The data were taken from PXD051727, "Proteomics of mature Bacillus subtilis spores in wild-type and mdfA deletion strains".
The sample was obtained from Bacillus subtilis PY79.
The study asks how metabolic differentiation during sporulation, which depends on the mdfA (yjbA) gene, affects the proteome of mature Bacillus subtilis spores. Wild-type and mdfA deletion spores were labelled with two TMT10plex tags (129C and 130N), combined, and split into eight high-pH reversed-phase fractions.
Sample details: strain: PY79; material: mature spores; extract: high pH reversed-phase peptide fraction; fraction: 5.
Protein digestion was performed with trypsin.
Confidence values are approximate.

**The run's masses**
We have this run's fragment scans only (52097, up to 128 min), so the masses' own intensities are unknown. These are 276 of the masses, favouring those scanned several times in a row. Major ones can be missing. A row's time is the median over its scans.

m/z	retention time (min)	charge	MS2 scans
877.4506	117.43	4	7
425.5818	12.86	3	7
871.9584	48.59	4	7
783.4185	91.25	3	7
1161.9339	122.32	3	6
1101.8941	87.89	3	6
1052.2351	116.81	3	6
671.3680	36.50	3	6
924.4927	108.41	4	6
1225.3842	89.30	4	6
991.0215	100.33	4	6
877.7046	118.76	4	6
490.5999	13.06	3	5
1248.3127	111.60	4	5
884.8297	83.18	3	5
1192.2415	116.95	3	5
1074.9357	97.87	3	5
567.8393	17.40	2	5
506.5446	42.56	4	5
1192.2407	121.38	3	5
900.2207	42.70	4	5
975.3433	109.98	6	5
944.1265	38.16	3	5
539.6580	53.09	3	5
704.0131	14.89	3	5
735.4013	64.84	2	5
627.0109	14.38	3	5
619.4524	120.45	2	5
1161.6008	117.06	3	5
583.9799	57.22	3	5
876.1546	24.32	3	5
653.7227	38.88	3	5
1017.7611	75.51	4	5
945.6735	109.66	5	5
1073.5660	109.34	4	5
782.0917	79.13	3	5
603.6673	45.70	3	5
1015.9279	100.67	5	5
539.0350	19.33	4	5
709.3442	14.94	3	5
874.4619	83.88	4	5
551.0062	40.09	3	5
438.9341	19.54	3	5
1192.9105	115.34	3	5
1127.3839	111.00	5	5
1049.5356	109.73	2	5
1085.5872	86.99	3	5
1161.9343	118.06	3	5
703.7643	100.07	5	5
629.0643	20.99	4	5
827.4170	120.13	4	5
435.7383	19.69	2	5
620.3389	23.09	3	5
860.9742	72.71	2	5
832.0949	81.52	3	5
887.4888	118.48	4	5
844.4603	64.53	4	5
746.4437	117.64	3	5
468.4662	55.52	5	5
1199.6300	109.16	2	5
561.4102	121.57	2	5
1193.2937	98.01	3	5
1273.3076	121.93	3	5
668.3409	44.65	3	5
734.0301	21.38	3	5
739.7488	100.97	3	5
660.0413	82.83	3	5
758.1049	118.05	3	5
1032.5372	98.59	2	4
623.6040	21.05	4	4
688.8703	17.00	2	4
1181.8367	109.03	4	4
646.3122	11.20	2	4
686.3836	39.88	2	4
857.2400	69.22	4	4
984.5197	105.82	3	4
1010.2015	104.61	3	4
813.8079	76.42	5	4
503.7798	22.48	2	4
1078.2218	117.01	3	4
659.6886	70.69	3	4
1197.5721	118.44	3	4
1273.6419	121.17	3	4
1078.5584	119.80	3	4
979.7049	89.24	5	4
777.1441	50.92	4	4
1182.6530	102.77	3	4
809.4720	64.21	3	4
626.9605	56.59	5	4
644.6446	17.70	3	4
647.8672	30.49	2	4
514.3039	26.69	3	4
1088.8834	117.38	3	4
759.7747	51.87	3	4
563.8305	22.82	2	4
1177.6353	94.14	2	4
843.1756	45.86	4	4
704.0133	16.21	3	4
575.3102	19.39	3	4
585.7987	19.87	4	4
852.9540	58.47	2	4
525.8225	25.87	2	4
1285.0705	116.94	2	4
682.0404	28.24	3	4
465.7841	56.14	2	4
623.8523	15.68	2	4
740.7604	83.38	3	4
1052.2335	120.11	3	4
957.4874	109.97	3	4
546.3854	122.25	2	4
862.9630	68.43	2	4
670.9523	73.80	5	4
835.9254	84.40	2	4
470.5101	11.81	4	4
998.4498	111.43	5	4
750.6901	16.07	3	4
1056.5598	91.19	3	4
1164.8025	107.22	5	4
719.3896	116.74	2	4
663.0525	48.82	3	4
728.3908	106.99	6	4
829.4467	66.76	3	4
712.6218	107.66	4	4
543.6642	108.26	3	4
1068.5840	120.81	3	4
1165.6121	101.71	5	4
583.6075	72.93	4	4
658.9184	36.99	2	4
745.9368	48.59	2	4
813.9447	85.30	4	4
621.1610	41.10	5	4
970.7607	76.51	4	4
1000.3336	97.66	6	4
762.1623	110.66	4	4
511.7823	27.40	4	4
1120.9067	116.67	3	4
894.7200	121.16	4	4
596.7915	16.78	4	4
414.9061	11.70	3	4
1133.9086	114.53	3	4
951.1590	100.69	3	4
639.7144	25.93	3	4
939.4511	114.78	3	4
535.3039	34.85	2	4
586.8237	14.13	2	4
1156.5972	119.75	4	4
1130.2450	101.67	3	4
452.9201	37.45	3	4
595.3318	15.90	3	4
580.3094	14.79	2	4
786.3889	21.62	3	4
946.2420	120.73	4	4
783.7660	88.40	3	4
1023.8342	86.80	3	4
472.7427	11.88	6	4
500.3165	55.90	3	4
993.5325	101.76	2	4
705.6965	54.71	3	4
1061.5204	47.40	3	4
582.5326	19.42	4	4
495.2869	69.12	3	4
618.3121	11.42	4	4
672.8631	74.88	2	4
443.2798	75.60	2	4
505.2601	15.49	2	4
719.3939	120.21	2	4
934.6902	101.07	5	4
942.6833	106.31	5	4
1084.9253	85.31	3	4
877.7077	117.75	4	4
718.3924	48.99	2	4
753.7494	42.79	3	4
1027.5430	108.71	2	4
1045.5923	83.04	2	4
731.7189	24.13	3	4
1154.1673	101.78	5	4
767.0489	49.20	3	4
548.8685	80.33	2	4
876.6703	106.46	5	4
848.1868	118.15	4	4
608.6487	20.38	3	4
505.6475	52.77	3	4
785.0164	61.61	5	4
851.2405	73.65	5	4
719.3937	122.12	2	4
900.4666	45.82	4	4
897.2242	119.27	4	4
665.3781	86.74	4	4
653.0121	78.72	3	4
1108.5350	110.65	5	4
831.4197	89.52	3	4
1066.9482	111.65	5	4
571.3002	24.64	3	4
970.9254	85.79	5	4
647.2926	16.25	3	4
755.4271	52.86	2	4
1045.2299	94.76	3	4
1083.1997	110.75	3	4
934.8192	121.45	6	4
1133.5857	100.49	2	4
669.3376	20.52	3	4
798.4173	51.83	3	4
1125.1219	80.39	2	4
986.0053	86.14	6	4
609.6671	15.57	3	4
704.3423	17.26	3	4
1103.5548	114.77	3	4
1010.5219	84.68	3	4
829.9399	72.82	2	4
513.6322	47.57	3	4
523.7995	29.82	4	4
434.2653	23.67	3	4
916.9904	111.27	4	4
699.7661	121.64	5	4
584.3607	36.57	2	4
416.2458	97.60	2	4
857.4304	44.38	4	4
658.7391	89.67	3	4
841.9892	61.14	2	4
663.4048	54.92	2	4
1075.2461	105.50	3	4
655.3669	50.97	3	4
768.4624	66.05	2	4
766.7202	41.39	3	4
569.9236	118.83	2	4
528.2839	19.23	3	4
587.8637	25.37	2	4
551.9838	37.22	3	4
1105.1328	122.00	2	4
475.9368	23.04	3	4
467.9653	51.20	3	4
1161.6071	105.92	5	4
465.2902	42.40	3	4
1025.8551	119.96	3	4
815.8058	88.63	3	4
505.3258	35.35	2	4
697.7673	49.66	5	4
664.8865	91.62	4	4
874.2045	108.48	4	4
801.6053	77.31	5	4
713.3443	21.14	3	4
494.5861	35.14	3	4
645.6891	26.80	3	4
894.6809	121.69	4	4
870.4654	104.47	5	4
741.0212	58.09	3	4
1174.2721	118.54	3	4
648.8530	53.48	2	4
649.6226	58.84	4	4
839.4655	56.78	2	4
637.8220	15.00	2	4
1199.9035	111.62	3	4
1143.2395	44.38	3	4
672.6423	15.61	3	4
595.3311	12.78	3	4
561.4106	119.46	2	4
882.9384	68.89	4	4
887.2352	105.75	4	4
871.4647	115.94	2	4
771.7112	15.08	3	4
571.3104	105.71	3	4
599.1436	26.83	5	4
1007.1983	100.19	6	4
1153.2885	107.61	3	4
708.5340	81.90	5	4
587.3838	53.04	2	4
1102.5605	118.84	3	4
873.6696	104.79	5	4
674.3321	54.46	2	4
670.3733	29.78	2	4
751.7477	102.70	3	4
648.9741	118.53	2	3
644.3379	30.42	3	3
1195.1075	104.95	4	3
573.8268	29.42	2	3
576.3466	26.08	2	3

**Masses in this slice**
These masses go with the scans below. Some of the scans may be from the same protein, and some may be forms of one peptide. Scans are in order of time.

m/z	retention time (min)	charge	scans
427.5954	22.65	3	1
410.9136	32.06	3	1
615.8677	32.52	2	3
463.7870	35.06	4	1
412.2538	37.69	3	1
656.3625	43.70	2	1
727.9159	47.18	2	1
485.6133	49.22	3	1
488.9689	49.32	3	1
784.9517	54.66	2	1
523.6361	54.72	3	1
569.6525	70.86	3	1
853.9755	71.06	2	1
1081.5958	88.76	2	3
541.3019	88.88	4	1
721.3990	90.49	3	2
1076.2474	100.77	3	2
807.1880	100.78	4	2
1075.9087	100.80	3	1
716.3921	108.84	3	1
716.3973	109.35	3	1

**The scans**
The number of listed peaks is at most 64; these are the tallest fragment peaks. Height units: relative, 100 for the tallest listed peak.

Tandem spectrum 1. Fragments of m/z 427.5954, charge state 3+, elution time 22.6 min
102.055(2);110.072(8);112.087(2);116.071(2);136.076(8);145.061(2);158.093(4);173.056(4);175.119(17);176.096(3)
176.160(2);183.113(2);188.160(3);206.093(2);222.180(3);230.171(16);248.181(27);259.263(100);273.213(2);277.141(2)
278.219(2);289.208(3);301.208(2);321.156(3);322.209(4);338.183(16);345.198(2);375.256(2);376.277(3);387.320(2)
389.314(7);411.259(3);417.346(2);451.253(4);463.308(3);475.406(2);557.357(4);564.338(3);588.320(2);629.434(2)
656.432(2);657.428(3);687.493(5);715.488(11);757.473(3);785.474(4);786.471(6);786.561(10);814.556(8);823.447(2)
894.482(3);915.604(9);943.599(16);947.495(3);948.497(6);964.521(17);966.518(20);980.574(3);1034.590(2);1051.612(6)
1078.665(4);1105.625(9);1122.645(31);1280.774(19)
Identified fragments: 175.119 = y1 +R, 338.183 = y2 +Y, 980.574 = y6, 301.208 = b1 +[TMT6plex]-A, 715.488 = b3 +GK[TMT6plex], 814.556 = b4 +V, 943.599 = b5 +E, 158.093 = y1-17, 321.156 = y2-17, 273.213 = a1, 687.493 = a3, 786.561 = a4, 915.604 = a5, 1280.774 = prec, 102.055 = Imm-E, 112.087 = Imm-R-17, 136.076 = Imm-Y, 230.171 = whole tag
Ranked matches:
* [TMT6plex]-AGK[TMT6plex]VEYR (confident)

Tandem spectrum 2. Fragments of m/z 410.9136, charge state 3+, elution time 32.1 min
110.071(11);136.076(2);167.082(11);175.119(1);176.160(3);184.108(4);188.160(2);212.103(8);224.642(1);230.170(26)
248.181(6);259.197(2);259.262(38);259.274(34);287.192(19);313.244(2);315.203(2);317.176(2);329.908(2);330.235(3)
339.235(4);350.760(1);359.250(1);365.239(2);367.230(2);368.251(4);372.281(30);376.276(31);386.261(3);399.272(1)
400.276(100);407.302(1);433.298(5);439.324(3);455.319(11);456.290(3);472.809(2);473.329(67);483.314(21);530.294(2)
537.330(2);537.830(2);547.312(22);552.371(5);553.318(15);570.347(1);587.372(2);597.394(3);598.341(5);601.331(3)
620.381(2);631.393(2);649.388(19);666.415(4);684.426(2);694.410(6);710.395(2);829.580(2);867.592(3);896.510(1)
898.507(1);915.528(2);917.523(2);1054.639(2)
Identified fragments: 376.276 = y1 +K[TMT6plex], 473.329 = y2 +P, 587.372 = y3 +N, 684.426 = y4 +P, 287.192 = b1 +[TMT6plex]-G, 400.276 = b2 +L, 547.312 = b3 +M[Oxidation], 359.250 = y1-17, 455.319 = y2-18, 570.347 = y3-17, 666.415 = y4-18, 483.314 = b3-64, 694.410 = b5-64, 259.197 = a1, 372.281 = a2, 184.108 = int PN-28, 212.103 = int PN, 230.170 = whole tag
Ranked matches:
* [TMT6plex]-GLM[Oxidation]PNPK[TMT6plex] (confident)

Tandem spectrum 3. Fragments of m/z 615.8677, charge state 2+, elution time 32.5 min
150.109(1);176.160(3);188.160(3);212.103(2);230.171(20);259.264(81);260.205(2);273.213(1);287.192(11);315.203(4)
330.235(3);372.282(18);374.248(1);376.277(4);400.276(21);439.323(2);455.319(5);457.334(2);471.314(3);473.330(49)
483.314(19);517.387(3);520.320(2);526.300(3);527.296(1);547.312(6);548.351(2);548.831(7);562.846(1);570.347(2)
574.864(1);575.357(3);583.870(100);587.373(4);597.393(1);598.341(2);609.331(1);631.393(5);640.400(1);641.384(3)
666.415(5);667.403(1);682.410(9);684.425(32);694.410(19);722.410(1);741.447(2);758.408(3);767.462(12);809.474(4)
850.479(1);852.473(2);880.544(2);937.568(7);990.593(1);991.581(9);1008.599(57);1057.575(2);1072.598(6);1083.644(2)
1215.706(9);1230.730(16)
Same neutral mass as scan 2, at another charge and at about the same time. The peaks in common include scan 2's b1, b2, b3, y1, y2, y3 and y4.
Identified fragments: 376.277 = y1 +K[TMT6plex], 473.330 = y2 +P, 587.373 = y3 +N, 684.425 = y4 +P, 287.192 = b1 +[TMT6plex]-G, 400.276 = b2 +L, 547.312 = b3 +M[Oxidation], 758.408 = b5 +PN, 455.319 = y2-18, 570.347 = y3-17, 666.415 = y4-18, 667.403 = y4-17, 767.462 = y5-64, 880.544 = y6-64, 483.314 = b3-64, 694.410 = b5-64, 372.282 = a2, 583.870 = prec-64^2, 1230.730 = prec, 230.171 = whole tag
Ranked matches:
* [TMT6plex]-GLM[Oxidation]PNPK[TMT6plex] (confident)

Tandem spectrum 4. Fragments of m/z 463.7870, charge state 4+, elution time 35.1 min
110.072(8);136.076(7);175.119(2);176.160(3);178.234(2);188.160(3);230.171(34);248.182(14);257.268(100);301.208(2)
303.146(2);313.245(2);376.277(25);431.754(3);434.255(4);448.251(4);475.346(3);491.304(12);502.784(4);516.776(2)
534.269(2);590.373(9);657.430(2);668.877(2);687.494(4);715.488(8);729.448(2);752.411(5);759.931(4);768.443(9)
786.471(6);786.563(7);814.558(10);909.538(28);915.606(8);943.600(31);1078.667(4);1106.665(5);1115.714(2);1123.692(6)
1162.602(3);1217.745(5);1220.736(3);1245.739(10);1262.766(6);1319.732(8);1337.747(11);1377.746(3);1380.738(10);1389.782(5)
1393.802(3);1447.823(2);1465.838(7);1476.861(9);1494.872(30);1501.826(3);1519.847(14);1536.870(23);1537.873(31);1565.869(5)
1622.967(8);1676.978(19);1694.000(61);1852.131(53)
Against scan 1, this peptide measures about 571.35 Da heavier. The peaks in common include that scan's b1, b3, b4 and b5. Shifted by that mass: scan 1's y2 to 909.538 (y5 here).
Identified fragments: 376.277 = y1 +K[TMT6plex], 491.304 = y2 +D, 590.373 = y3 +V, 909.538 = y5 +YR, 301.208 = b1 +[TMT6plex]-A, 715.488 = b3 +GK[TMT6plex], 814.558 = b4 +V, 943.600 = b5 +E, 1106.665 = b6 +Y, 1262.766 = b7 +R, 1476.861 = b9 +VD, 729.448 = y4-17, 1245.739 = b7-17, 687.494 = a3, 786.563 = a4, 915.606 = a5, 1078.667 = a6, 1852.131 = prec, 534.269 = int YRVD, 136.076 = Imm-Y, 230.171 = whole tag
Ranked matches:
* [TMT6plex]-AGK[TMT6plex]VEYRVDK[TMT6plex] (confident)

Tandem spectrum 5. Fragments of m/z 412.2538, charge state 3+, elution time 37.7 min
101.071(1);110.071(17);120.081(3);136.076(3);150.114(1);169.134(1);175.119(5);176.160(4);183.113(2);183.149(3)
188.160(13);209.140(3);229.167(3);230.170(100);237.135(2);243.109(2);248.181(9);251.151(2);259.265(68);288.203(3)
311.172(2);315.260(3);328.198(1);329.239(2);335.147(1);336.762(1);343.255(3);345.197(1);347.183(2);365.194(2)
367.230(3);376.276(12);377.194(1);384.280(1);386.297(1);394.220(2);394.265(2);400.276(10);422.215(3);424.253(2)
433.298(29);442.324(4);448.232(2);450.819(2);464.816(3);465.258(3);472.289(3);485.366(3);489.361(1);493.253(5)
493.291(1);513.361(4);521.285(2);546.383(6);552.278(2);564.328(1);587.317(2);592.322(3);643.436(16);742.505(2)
Identified fragments: 376.276 = y1 +K[TMT6plex], 433.298 = y2 +G, 546.383 = y3 +I, 643.436 = y4 +P, 742.505 = y5 +V, 243.109 = b3 +AGN, 493.253 = b5 +IH, 592.322 = b6 +V, 101.071 = a2, 465.258 = a5, 564.328 = a6, 365.194 = int NIH, 422.215 = int GNIH, 110.071 = Imm-H, 230.170 = whole tag
Ranked matches:
* AGNIHVPIGK[TMT6plex] (confident)

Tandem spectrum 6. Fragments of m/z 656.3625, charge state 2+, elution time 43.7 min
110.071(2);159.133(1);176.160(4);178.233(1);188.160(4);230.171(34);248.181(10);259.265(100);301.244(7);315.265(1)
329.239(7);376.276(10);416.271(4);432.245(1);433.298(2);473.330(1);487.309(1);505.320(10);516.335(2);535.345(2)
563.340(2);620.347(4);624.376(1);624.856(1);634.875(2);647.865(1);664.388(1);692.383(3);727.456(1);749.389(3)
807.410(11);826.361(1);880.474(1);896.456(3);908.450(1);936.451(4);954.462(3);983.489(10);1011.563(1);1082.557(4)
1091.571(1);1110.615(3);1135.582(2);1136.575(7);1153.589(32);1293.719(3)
Identified fragments: 376.276 = y1 +K[TMT6plex], 505.320 = y2 +E, 620.347 = y3 +D, 749.389 = y4 +E, 896.456 = y5 +F, 983.489 = y6 +S, 329.239 = b1 +[TMT6plex]-V, 416.271 = b2 +S, 563.340 = b3 +F, 692.383 = b4 +E, 807.410 = b5 +D, 936.451 = b6 +E, 487.309 = y2-18, 301.244 = a1, 535.345 = a3, 664.388 = a4, 230.171 = whole tag
Ranked matches:
* [TMT6plex]-VSFEDEK[TMT6plex] (confident)

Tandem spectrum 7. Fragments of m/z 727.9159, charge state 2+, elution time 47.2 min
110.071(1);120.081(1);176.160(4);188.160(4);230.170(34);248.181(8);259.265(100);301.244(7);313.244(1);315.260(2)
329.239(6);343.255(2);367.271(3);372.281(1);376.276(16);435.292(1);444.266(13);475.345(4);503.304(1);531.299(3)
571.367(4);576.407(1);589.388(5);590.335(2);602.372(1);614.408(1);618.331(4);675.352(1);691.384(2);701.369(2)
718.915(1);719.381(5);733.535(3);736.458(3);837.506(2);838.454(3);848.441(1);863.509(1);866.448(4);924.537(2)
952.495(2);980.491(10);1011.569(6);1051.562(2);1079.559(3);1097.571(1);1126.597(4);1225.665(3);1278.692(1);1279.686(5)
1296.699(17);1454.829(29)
Identified fragments: 376.276 = y1 +K[TMT6plex], 475.345 = y2 +V, 589.388 = y3 +N, 736.458 = y4 +F, 837.506 = y5 +T, 924.537 = y6 +S, 1011.569 = y7 +S, 1126.597 = y8 +D, 329.239 = b1 +[TMT6plex]-V, 444.266 = b2 +D, 531.299 = b3 +S, 618.331 = b4 +S, 719.381 = b5 +T, 866.448 = b6 +F, 980.491 = b7 +N, 1079.559 = b8 +V, 701.369 = b5-18, 848.441 = b6-18, 301.244 = a1, 503.304 = a3, 590.335 = a4, 691.384 = a5, 838.454 = a6, 952.495 = a7, 1051.562 = a8, 718.915 = prec-18^2, 1454.829 = prec, 120.081 = Imm-F, 230.170 = whole tag
Ranked matches:
* [TMT6plex]-VDSSTFNVK[TMT6plex] (confident)

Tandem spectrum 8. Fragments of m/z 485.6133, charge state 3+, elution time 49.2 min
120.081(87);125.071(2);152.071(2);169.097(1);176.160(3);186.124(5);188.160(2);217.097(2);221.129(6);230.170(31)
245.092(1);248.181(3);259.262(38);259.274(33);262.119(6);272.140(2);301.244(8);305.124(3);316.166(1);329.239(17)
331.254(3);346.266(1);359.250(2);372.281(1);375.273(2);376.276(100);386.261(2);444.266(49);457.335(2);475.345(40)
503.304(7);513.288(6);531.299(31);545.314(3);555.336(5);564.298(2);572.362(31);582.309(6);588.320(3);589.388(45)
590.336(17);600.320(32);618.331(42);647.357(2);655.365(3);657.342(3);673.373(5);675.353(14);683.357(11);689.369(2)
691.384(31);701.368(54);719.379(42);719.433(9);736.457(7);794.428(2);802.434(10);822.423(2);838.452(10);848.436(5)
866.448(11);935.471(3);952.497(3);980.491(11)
The same neutral mass as scan 7, in a different charge state, but 2 min later. The peaks in common include scan 7's b4, b5, b6, b7, y1, y2, y3 and y4.
Identified fragments: 376.276 = y1 +K[TMT6plex], 475.345 = y2 +V, 589.388 = y3 +N, 736.457 = y4 +F, 329.239 = b1 +[TMT6plex]-V, 444.266 = b2 +D, 531.299 = b3 +S, 618.331 = b4 +S, 719.379 = b5 +T, 866.448 = b6 +F, 980.491 = b7 +N, 359.250 = y1-17, 457.335 = y2-18, 572.362 = y3-17, 719.433 = y4-17, 513.288 = b3-18, 600.320 = b4-18, 701.368 = b5-18, 848.436 = b6-18, 301.244 = a1, 503.304 = a3, 590.336 = a4, 691.384 = a5, 838.452 = a6, 952.497 = a7, 262.119 = int FN, 120.081 = Imm-F, 230.170 = whole tag
Ranked matches:
* [TMT6plex]-VDSSTFNVK[TMT6plex] (confident)

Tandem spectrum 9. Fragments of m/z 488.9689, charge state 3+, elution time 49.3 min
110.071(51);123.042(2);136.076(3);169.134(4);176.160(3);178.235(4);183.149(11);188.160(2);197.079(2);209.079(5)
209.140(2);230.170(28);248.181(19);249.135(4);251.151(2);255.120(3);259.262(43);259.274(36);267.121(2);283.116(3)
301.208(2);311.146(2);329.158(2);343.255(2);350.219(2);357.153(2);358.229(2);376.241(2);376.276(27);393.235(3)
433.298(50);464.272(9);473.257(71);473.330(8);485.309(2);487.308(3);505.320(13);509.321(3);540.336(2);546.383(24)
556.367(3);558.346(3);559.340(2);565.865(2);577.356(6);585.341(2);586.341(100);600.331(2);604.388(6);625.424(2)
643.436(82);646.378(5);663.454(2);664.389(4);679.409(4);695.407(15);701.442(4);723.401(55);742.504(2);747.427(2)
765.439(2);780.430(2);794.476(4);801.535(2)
Compared with scan 5, this peptide measures about 230.15 Da heavier. The peaks in common include scan 5's y1, y2, y3, y4 and y5. Shifted by that mass: that scan's b3 to 473.257, b5 to 723.401.
Identified fragments: 376.276 = y1 +K[TMT6plex], 433.298 = y2 +G, 546.383 = y3 +I, 643.436 = y4 +P, 742.504 = y5 +V, 301.208 = b1 +[TMT6plex]-A, 358.229 = b2 +G, 473.257 = b3 +N[Deamidated], 586.341 = b4 +I, 723.401 = b5 +H, 625.424 = y4-18, 558.346 = a4, 695.407 = a5, 251.151 = int IH, 350.219 = int IHV, 110.071 = Imm-H, 230.170 = whole tag
Ranked matches:
* [TMT6plex]-AGN[Deamidated]IHVPIGK[TMT6plex] (confident)

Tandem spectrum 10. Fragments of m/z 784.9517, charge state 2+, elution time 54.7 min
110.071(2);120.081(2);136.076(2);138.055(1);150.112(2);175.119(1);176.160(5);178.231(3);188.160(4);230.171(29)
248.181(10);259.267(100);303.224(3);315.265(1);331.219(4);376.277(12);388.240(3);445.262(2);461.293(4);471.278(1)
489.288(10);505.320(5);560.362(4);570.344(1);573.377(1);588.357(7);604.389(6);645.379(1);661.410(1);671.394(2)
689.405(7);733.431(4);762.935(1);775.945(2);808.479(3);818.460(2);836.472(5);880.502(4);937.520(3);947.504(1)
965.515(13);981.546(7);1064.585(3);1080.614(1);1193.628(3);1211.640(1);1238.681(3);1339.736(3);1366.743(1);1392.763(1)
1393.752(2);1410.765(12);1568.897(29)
Identified fragments: 376.277 = y1 +K[TMT6plex], 505.320 = y2 +E, 604.389 = y3 +V, 733.431 = y4 +E, 880.502 = y5 +F, 981.546 = y6 +T, 1080.614 = y7 +V, 1238.681 = y9 +GT, 331.219 = b1 +[TMT6plex]-T, 388.240 = b2 +G, 489.288 = b3 +T, 588.357 = b4 +V, 689.405 = b5 +T, 836.472 = b6 +F, 965.515 = b7 +E, 1064.585 = b8 +V, 1193.628 = b9 +E, 471.278 = b3-18, 570.344 = b4-18, 671.394 = b5-18, 818.460 = b6-18, 947.504 = b7-18, 303.224 = a1, 461.293 = a3, 560.362 = a4, 661.410 = a5, 808.479 = a6, 937.520 = a7, 775.945 = prec-18^2, 1568.897 = prec, 120.081 = Imm-F, 230.171 = whole tag
Ranked matches:
* [TMT6plex]-TGTVTFEVEK[TMT6plex] (confident)

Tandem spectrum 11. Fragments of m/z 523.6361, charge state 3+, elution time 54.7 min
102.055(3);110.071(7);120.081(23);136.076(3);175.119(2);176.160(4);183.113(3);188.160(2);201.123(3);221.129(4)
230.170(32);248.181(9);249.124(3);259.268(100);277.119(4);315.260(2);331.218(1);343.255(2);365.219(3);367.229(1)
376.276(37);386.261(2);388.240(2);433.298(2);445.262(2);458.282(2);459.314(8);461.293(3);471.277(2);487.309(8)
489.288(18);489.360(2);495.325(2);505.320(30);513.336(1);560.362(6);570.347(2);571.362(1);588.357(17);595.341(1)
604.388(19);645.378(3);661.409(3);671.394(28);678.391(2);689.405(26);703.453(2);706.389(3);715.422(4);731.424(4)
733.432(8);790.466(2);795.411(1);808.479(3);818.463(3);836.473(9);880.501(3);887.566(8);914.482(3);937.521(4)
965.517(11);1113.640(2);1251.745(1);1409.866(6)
The same neutral mass as scan 10, at another charge and at about the same time. The peaks in common include scan 10's b5, b6, b7, y1, y2, y3, y4 and y5.
Identified fragments: 376.276 = y1 +K[TMT6plex], 505.320 = y2 +E, 604.388 = y3 +V, 733.432 = y4 +E, 880.501 = y5 +F, 331.218 = b1 +[TMT6plex]-T, 388.240 = b2 +G, 489.288 = b3 +T, 588.357 = b4 +V, 689.405 = b5 +T, 836.473 = b6 +F, 965.517 = b7 +E, 487.309 = y2-18, 715.422 = y4-18, 471.277 = b3-18, 570.347 = b4-18, 671.394 = b5-18, 818.463 = b6-18, 461.293 = a3, 560.362 = a4, 661.409 = a5, 808.479 = a6, 937.521 = a7, 183.113 = int TV-18, 201.123 = int TV, 221.129 = int TF-28, 249.124 = int TF, 277.119 = int FE, 102.055 = Imm-E, 120.081 = Imm-F, 230.170 = whole tag
Ranked matches:
* [TMT6plex]-TGTVTFEVEK[TMT6plex] (confident)

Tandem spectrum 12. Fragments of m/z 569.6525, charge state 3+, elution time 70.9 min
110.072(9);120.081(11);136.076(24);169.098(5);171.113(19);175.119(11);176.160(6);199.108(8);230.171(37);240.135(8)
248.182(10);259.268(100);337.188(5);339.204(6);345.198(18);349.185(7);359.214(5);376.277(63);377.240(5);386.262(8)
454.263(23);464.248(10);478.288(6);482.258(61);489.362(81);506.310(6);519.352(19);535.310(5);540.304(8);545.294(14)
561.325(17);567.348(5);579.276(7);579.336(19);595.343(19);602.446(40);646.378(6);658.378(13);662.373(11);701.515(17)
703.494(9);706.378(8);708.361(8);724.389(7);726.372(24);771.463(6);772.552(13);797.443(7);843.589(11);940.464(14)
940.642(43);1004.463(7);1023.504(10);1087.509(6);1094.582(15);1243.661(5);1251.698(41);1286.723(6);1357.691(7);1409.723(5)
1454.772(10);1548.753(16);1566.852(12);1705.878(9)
Identified fragments: 376.277 = y1 +K[TMT6plex], 489.362 = y2 +L, 602.446 = y3 +I, 703.494 = y4 +T, 377.240 = b1 +[TMT6plex]-F, 478.288 = b2 +T, 579.336 = b3 +T, 726.372 = b4 +M[Oxidation], 1004.463 = b6 +YD, 561.325 = b3-18, 662.373 = b4-64, 708.361 = b4-18, 940.464 = b6-64, 1087.509 = b7-18, 120.081 = Imm-F, 136.076 = Imm-Y, 230.171 = whole tag
Ranked matches:
* [TMT6plex]-FTTM[Oxidation]YDTILK[TMT6plex] (confident)

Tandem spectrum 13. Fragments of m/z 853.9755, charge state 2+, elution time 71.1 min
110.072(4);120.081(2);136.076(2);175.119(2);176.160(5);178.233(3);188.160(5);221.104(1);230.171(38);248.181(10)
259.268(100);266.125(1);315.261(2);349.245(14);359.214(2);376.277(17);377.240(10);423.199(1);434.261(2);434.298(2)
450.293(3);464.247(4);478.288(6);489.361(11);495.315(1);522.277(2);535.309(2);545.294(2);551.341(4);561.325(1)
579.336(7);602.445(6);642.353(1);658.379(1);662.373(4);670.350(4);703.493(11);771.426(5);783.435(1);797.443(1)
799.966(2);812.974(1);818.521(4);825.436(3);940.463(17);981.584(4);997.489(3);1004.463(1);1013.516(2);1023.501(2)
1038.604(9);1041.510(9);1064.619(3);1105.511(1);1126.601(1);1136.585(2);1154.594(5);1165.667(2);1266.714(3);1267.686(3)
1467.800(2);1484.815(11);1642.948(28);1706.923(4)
The same neutral mass as scan 12, in a different charge state and at about the same time. Shared peaks include scan 12's b1, b2, b3, b6, y1, y2, y3 and y4.
Identified fragments: 376.277 = y1 +K[TMT6plex], 489.361 = y2 +L, 602.445 = y3 +I, 703.493 = y4 +T, 818.521 = y5 +D, 981.584 = y6 +Y, 377.240 = b1 +[TMT6plex]-F, 478.288 = b2 +T, 579.336 = b3 +T, 1004.463 = b6 +M[Oxidation]YD, 1105.511 = b7 +T, 1064.619 = y7-64, 1165.667 = y8-64, 1266.714 = y9-64, 561.325 = b3-18, 662.373 = b4-64, 825.436 = b5-64, 940.463 = b6-64, 1041.510 = b7-64, 1154.594 = b8-64, 1267.686 = b9-64, 349.245 = a1, 450.293 = a2, 551.341 = a3, 120.081 = Imm-F, 136.076 = Imm-Y, 230.171 = whole tag
Ranked matches:
* [TMT6plex]-FTTM[Oxidation]YDTILK[TMT6plex] (confident)

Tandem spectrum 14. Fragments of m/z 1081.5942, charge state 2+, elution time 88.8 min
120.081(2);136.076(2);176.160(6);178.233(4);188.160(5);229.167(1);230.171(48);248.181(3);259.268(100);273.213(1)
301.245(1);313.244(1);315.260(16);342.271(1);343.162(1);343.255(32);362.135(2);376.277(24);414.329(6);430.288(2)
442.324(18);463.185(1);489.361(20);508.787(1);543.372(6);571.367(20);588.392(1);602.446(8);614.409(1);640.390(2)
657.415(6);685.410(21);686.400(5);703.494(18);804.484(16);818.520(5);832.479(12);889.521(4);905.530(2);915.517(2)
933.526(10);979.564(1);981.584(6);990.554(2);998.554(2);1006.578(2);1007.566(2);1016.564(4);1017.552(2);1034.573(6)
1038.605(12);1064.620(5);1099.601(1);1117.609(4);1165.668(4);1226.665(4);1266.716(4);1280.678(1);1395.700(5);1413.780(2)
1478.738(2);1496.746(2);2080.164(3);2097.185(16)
Against scan 13, this peptide measures about 455.24 Da heavier. Shared peaks include scan 13's y1, y2, y3, y4, y5 and y6. Shifted by that mass: scan 13's b1 to 832.479 (b5 here), b2 to 933.526 (b6 here), b3 to 1034.573 (b7 here).
Identified fragments: 376.277 = y1 +K[TMT6plex], 489.361 = y2 +L, 602.446 = y3 +I, 703.494 = y4 +T, 818.520 = y5 +D, 981.584 = y6 +Y, 343.255 = b1 +[TMT6plex]-L, 442.324 = b2 +V, 571.367 = b3 +E, 685.410 = b4 +N, 832.479 = b5 +F, 933.526 = b6 +T, 1034.573 = b7 +T, 1064.620 = y7-64, 1165.668 = y8-64, 1266.716 = y9-64, 1413.780 = y10-64, 915.517 = b6-18, 1016.564 = b7-18, 1017.552 = b7-17, 1117.609 = b8-64, 1280.678 = b9-64, 1395.700 = b10-64, 1496.746 = b11-64, 315.260 = a1, 414.329 = a2, 543.372 = a3, 657.415 = a4, 804.484 = a5, 905.530 = a6, 1006.578 = a7, 343.162 = int VEN, 120.081 = Imm-F, 136.076 = Imm-Y, 230.171 = whole tag
Ranked matches:
* [TMT6plex]-LVENFTTM[Oxidation]YDTILK[TMT6plex] (confident)

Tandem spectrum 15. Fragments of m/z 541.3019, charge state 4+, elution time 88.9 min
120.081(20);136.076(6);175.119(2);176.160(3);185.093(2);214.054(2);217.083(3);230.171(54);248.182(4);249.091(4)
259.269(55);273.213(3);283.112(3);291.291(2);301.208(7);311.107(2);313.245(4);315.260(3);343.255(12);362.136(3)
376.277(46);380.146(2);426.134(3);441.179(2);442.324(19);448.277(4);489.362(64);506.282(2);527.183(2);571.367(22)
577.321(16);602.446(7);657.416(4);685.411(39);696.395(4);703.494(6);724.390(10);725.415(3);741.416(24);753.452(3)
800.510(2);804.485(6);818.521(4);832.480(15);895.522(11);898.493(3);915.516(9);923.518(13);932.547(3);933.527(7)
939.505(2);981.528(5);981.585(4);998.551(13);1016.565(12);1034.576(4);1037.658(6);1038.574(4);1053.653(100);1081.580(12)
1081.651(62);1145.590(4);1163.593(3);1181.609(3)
The same neutral mass as scan 14, in a different charge state and at about the same time. Shared peaks include scan 14's b6, b7, y1, y2, y3, y4, y5 and y6.
Identified fragments: 376.277 = y1 +K[TMT6plex], 489.362 = y2 +L, 602.446 = y3 +I, 703.494 = y4 +T, 818.521 = y5 +D, 981.585 = y6 +Y, 343.255 = b1 +[TMT6plex]-L, 442.324 = b2 +V, 571.367 = b3 +E, 685.411 = b4 +N, 832.480 = b5 +F, 933.527 = b6 +T, 1034.576 = b7 +T, 1181.609 = b8 +M[Oxidation], 800.510 = y5-18, 915.516 = b6-18, 1016.565 = b7-18, 1163.593 = b8-18, 315.260 = a1, 657.416 = a4, 804.485 = a5, 362.136 = int YDT-18, 380.146 = int YDT, 426.134 = int M[Oxidation]YD, 527.183 = int TM[Oxidation]YD, 120.081 = Imm-F, 136.076 = Imm-Y, 230.171 = whole tag
Ranked matches:
* [TMT6plex]-LVENFTTM[Oxidation]YDTILK[TMT6plex] (confident)

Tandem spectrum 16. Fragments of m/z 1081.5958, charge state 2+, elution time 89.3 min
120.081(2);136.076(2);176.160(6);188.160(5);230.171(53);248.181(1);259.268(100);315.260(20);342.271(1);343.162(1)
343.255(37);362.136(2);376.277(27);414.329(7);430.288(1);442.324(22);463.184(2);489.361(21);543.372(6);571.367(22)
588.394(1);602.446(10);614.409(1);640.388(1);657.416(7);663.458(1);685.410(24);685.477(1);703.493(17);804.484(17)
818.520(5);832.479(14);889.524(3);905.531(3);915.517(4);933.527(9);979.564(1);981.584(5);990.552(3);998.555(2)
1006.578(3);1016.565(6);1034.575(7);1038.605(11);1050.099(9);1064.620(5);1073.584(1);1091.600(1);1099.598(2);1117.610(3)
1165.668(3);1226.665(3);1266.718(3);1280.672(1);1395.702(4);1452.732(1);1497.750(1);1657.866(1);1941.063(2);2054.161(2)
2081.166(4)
Same neutral mass as scan 15, at another charge and at about the same time. The peaks in common include scan 15's b6, b7, y1, y2, y3, y4, y5 and y6.
Identified fragments: 376.277 = y1 +K[TMT6plex], 489.361 = y2 +L, 602.446 = y3 +I, 703.493 = y4 +T, 818.520 = y5 +D, 981.584 = y6 +Y, 343.255 = b1 +[TMT6plex]-L, 442.324 = b2 +V, 571.367 = b3 +E, 685.410 = b4 +N, 832.479 = b5 +F, 933.527 = b6 +T, 1034.575 = b7 +T, 685.477 = y4-18, 1064.620 = y7-64, 1165.668 = y8-64, 1266.718 = y9-64, 915.517 = b6-18, 1016.565 = b7-18, 1117.610 = b8-64, 1280.672 = b9-64, 1395.702 = b10-64, 315.260 = a1, 414.329 = a2, 543.372 = a3, 657.416 = a4, 804.484 = a5, 905.531 = a6, 1006.578 = a7, 343.162 = int VEN, 120.081 = Imm-F, 136.076 = Imm-Y, 230.171 = whole tag
Ranked matches:
* [TMT6plex]-LVENFTTM[Oxidation]YDTILK[TMT6plex] (confident)

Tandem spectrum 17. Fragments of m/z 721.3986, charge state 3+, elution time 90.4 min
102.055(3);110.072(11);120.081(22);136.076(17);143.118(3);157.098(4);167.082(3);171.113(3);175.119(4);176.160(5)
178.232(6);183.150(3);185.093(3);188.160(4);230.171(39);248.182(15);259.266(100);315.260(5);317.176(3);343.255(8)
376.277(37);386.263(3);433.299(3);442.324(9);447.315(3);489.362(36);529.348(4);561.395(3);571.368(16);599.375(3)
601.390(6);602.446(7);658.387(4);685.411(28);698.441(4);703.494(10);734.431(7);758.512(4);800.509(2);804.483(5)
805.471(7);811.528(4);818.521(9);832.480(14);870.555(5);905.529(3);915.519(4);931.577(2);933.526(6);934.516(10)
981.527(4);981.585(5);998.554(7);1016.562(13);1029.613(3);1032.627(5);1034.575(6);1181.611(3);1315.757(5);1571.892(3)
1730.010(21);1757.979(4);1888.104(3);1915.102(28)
Same neutral mass as scan 14, in a different charge state, but 2 min later. Recurring here: scan 14's b6, b7, y1, y2, y3, y4, y5 and y6.
Identified fragments: 376.277 = y1 +K[TMT6plex], 489.362 = y2 +L, 602.446 = y3 +I, 703.494 = y4 +T, 818.521 = y5 +D, 981.585 = y6 +Y, 343.255 = b1 +[TMT6plex]-L, 442.324 = b2 +V, 571.368 = b3 +E, 685.411 = b4 +N, 832.480 = b5 +F, 933.526 = b6 +T, 1034.575 = b7 +T, 1181.611 = b8 +M[Oxidation], 800.509 = y5-18, 915.519 = b6-18, 1016.562 = b7-18, 315.260 = a1, 804.483 = a5, 905.529 = a6, 102.055 = Imm-E, 120.081 = Imm-F, 136.076 = Imm-Y, 230.171 = whole tag
Ranked matches:
* [TMT6plex]-LVENFTTM[Oxidation]YDTILK[TMT6plex] (confident)

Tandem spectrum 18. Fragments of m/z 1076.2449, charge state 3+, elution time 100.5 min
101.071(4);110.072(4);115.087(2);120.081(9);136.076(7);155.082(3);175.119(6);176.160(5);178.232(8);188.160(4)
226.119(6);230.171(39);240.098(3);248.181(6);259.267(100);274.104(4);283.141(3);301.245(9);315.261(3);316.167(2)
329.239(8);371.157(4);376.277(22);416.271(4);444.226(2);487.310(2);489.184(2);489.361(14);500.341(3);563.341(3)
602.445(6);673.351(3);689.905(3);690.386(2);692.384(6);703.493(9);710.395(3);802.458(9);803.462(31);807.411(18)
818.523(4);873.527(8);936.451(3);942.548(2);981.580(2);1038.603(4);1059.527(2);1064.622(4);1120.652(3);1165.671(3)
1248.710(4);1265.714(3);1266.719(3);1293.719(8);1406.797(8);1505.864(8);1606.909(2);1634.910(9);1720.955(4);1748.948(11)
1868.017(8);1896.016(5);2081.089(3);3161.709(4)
Identified fragments: 376.277 = y1 +K[TMT6plex], 489.361 = y2 +L, 602.445 = y3 +I, 703.493 = y4 +T, 818.523 = y5 +D, 981.580 = y6 +Y, 329.239 = b1 +[TMT6plex]-V, 416.271 = b2 +S, 563.341 = b3 +F, 692.384 = b4 +E, 807.411 = b5 +D, 936.451 = b6 +E, 1293.719 = b7 +K[TMT6plex], 1406.797 = b8 +L, 1505.864 = b9 +V, 1634.910 = b10 +E, 1748.948 = b11 +N, 1896.016 = b12 +F, 1064.622 = y7-64, 1165.671 = y8-64, 1266.719 = y9-64, 2081.089 = b14-17, 301.245 = a1, 1265.714 = a7, 1606.909 = a10, 1720.955 = a11, 1868.017 = a12, 120.081 = Imm-F, 136.076 = Imm-Y, 230.171 = whole tag
Ranked matches:
* [TMT6plex]-VSFEDEK[TMT6plex]LVENFTTM[Oxidation]YDTILK[TMT6plex] as its M+1 isotope (confident)

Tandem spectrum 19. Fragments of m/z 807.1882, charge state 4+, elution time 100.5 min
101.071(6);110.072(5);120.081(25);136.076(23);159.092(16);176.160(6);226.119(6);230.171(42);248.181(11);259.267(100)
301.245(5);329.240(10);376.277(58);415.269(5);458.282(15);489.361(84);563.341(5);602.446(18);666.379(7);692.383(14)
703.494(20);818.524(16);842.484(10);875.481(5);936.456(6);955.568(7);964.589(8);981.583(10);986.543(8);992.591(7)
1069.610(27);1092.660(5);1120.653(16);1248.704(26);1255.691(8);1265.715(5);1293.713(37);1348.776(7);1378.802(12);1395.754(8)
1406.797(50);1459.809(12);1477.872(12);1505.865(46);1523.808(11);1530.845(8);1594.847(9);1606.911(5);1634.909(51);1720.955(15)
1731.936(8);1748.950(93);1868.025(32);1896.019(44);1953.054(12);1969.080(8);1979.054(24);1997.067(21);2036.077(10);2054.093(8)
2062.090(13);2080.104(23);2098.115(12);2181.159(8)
Compared with scan 15, the neutral mass is about 1063.55 Da heavier. The peaks in common include scan 15's y1, y2, y3, y4, y5 and y6. Shifted by that mass: scan 15's b1 to 1406.797 (b8 here), b2 to 1505.865 (b9 here), b3 to 1634.909 (b10 here), b4 to 1748.950 (b11 here), b5 to 1896.019 (b12 here).
Identified fragments: 376.277 = y1 +K[TMT6plex], 489.361 = y2 +L, 602.446 = y3 +I, 703.494 = y4 +T, 818.524 = y5 +D, 981.583 = y6 +Y, 329.240 = b1 +[TMT6plex]-V, 563.341 = b3 +SF, 692.383 = b4 +E, 936.456 = b6 +DE, 1293.713 = b7 +K[TMT6plex], 1406.797 = b8 +L, 1505.865 = b9 +V, 1634.909 = b10 +E, 1748.950 = b11 +N, 1896.019 = b12 +F, 1997.067 = b13 +T, 2098.115 = b14 +T, 1731.936 = b11-17, 1979.054 = b13-18, 2080.104 = b14-18, 2181.159 = b15-64, 301.245 = a1, 1265.715 = a7, 1378.802 = a8, 1477.872 = a9, 1606.911 = a10, 1720.955 = a11, 1868.025 = a12, 1969.080 = a13, 120.081 = Imm-F, 136.076 = Imm-Y, 230.171 = whole tag
Ranked matches:
* [TMT6plex]-VSFEDEK[TMT6plex]LVENFTTM[Oxidation]YDTILK[TMT6plex] (confident)

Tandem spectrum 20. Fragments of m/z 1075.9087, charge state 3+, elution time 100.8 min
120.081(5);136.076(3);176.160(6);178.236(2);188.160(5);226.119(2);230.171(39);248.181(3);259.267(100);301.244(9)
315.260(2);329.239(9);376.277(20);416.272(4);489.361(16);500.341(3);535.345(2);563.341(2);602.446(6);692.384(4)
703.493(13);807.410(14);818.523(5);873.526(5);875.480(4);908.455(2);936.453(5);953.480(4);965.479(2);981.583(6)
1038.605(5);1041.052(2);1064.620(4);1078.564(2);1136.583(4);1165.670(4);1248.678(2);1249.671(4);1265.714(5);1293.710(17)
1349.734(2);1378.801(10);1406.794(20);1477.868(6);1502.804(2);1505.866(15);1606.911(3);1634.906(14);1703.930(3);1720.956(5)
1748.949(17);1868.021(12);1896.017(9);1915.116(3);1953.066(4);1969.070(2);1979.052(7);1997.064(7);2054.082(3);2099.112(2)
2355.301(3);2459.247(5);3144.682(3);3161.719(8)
Same neutral mass as scan 19, at another charge and at about the same time. The peaks in common include that scan's b12, b13, y1, y2, y3, y4, y5 and y6.
Identified fragments: 376.277 = y1 +K[TMT6plex], 489.361 = y2 +L, 602.446 = y3 +I, 703.493 = y4 +T, 818.523 = y5 +D, 981.583 = y6 +Y, 329.239 = b1 +[TMT6plex]-V, 416.272 = b2 +S, 563.341 = b3 +F, 692.384 = b4 +E, 807.410 = b5 +D, 936.453 = b6 +E, 1293.710 = b7 +K[TMT6plex], 1406.794 = b8 +L, 1505.866 = b9 +V, 1634.906 = b10 +E, 1748.949 = b11 +N, 1896.017 = b12 +F, 1997.064 = b13 +T, 1064.620 = y7-64, 1165.670 = y8-64, 1979.052 = b13-18, 1041.052 = b14-17^2, 2459.247 = b17-64, 301.244 = a1, 535.345 = a3, 908.455 = a6, 1265.714 = a7, 1378.801 = a8, 1477.868 = a9, 1606.911 = a10, 1720.956 = a11, 1868.021 = a12, 1969.070 = a13, 120.081 = Imm-F, 136.076 = Imm-Y, 230.171 = whole tag
Ranked matches:
* [TMT6plex]-VSFEDEK[TMT6plex]LVENFTTM[Oxidation]YDTILK[TMT6plex] (confident)

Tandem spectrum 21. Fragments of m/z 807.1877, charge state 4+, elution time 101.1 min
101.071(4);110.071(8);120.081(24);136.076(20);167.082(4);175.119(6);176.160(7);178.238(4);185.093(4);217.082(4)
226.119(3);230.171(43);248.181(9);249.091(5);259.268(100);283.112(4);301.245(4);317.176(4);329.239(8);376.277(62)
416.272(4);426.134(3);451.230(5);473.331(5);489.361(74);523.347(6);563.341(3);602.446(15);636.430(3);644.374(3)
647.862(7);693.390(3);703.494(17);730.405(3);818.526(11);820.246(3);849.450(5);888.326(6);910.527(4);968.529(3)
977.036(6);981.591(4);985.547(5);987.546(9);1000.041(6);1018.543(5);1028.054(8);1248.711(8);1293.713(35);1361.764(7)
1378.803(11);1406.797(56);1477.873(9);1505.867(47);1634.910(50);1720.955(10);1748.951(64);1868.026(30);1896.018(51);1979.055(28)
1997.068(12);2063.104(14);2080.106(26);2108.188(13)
The same precursor as scan 19. Shared peaks include scan 19's b12, b13, y1, y2, y3, y4, y5 and y6.
Identified fragments: 376.277 = y1 +K[TMT6plex], 489.361 = y2 +L, 602.446 = y3 +I, 703.494 = y4 +T, 818.526 = y5 +D, 981.591 = y6 +Y, 329.239 = b1 +[TMT6plex]-V, 416.272 = b2 +S, 563.341 = b3 +F, 1293.713 = b7, 1406.797 = b8 +L, 1505.867 = b9 +V, 1634.910 = b10 +E, 1748.951 = b11 +N, 1896.018 = b12 +F, 1997.068 = b13 +T, 1979.055 = b13-18, 2080.106 = b14-18, 301.245 = a1, 1378.803 = a8, 1477.873 = a9, 1720.955 = a11, 1868.026 = a12, 217.082 = int DT, 249.091 = int TM[Oxidation], 426.134 = int M[Oxidation]YD, 120.081 = Imm-F, 136.076 = Imm-Y, 230.171 = whole tag
Ranked matches:
* [TMT6plex]-VSFEDEK[TMT6plex]LVENFTTM[Oxidation]YDTILK[TMT6plex] (confident)

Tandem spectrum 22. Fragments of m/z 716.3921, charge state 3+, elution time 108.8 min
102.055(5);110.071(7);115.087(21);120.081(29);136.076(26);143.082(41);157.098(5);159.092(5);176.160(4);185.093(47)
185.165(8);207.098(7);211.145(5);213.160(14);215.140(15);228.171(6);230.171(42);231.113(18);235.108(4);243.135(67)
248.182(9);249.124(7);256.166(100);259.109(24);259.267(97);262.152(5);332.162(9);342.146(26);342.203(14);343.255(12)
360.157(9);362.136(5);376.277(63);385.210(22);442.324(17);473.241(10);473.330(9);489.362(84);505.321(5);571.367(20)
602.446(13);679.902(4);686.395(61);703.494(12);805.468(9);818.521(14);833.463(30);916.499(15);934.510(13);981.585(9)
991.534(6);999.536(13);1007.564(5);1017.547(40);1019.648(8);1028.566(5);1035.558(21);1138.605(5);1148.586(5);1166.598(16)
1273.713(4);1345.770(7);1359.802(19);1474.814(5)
Against scan 14, this peptide measures about 15.02 Da lighter. The peaks in common include that scan's b2, b3, y1, y2, y3, y4, y5 and y6.
Identified fragments: 376.277 = y1 +K[TMT6plex], 489.362 = y2 +L, 602.446 = y3 +I, 703.494 = y4 +T, 818.521 = y5 +D, 981.585 = y6 +Y, 343.255 = b1 +[TMT6plex]-L, 442.324 = b2 +V, 571.367 = b3 +E, 686.395 = b4 +N[Deamidated], 833.463 = b5 +F, 934.510 = b6 +T, 1035.558 = b7 +T, 1166.598 = b8 +M, 916.499 = b6-18, 1017.547 = b7-18, 1148.586 = b8-18, 805.468 = a5, 1007.564 = a7, 1138.605 = a8, 102.055 = Imm-E, 120.081 = Imm-F, 136.076 = Imm-Y, 230.171 = whole tag
Ranked matches:
* [TMT6plex]-LVEN[Deamidated]FTTMYDTILK[TMT6plex] (confident)

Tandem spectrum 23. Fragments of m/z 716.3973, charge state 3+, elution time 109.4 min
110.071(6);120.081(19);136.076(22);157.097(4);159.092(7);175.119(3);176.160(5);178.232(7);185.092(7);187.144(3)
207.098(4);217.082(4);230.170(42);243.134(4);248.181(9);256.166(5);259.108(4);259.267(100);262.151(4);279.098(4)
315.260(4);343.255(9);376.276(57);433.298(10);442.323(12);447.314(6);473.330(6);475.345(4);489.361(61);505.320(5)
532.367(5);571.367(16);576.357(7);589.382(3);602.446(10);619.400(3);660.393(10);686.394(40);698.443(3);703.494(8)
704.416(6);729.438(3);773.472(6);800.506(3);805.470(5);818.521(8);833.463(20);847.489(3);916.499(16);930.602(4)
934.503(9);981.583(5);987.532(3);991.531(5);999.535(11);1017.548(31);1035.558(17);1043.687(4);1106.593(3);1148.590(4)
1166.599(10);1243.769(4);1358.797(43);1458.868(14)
Same precursor as scan 22. Shared peaks include that scan's b7, b8, y1, y2, y3, y4, y5 and y6.
Identified fragments: 376.276 = y1 +K[TMT6plex], 489.361 = y2 +L, 602.446 = y3 +I, 703.494 = y4 +T, 818.521 = y5 +D, 981.583 = y6 +Y, 343.255 = b1 +[TMT6plex]-L, 442.323 = b2 +V, 571.367 = b3 +E, 686.394 = b4 +N[Deamidated], 833.463 = b5 +F, 934.503 = b6 +T, 1035.558 = b7 +T, 1166.599 = b8 +M, 800.506 = y5-18, 916.499 = b6-18, 1017.548 = b7-18, 1148.590 = b8-18, 315.260 = a1, 805.470 = a5, 217.082 = int DT, 279.098 = int YD, 120.081 = Imm-F, 136.076 = Imm-Y, 230.170 = whole tag
Ranked matches:
* [TMT6plex]-LVEN[Deamidated]FTTMYDTILK[TMT6plex] (confident)

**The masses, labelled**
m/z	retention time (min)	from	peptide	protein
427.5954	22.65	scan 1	[TMT6plex]-AGK[TMT6plex]VEYR	rplA
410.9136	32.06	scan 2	[TMT6plex]-GLM[Oxidation]PNPK[TMT6plex]	rplA
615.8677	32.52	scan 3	[TMT6plex]-GLM[Oxidation]PNPK[TMT6plex]	rplA
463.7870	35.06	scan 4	[TMT6plex]-AGK[TMT6plex]VEYRVDK[TMT6plex]	rplA
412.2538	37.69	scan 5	AGNIHVPIGK[TMT6plex]	rplA
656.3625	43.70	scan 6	[TMT6plex]-VSFEDEK[TMT6plex]	rplA
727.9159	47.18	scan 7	[TMT6plex]-VDSSTFNVK[TMT6plex]	rplA
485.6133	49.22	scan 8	[TMT6plex]-VDSSTFNVK[TMT6plex]	rplA
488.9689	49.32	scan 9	[TMT6plex]-AGN[Deamidated]IHVPIGK[TMT6plex]	rplA
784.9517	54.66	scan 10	[TMT6plex]-TGTVTFEVEK[TMT6plex]	rplA
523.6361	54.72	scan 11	[TMT6plex]-TGTVTFEVEK[TMT6plex]	rplA
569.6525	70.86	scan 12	[TMT6plex]-FTTM[Oxidation]YDTILK[TMT6plex]	rplA
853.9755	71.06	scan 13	[TMT6plex]-FTTM[Oxidation]YDTILK[TMT6plex]	rplA
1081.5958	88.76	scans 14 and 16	[TMT6plex]-LVENFTTM[Oxidation]YDTILK[TMT6plex]	rplA
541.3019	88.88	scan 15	[TMT6plex]-LVENFTTM[Oxidation]YDTILK[TMT6plex]	rplA
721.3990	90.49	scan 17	[TMT6plex]-LVENFTTM[Oxidation]YDTILK[TMT6plex]	rplA
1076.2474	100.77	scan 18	[TMT6plex]-VSFEDEK[TMT6plex]LVENFTTM[Oxidation]YDTILK[TMT6plex] as its M+1 isotope	rplA
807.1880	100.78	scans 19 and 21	[TMT6plex]-VSFEDEK[TMT6plex]LVENFTTM[Oxidation]YDTILK[TMT6plex]	rplA
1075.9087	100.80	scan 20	[TMT6plex]-VSFEDEK[TMT6plex]LVENFTTM[Oxidation]YDTILK[TMT6plex]	rplA
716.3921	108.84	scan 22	[TMT6plex]-LVEN[Deamidated]FTTMYDTILK[TMT6plex]	rplA
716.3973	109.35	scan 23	[TMT6plex]-LVEN[Deamidated]FTTMYDTILK[TMT6plex]	rplA

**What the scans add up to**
- Scans 1, 2, 3, 4, 5, 6, 7, 8, 9, 10, 11, 12, 13, 14, 15, 16, 17, 18, 19, 20, 21, 22 and 23: 10 peptides of Large ribosomal subunit protein uL1 (rplA, Q06797). These scans cover residues 135-151, 158-198 and 224-232 of its 232 residues.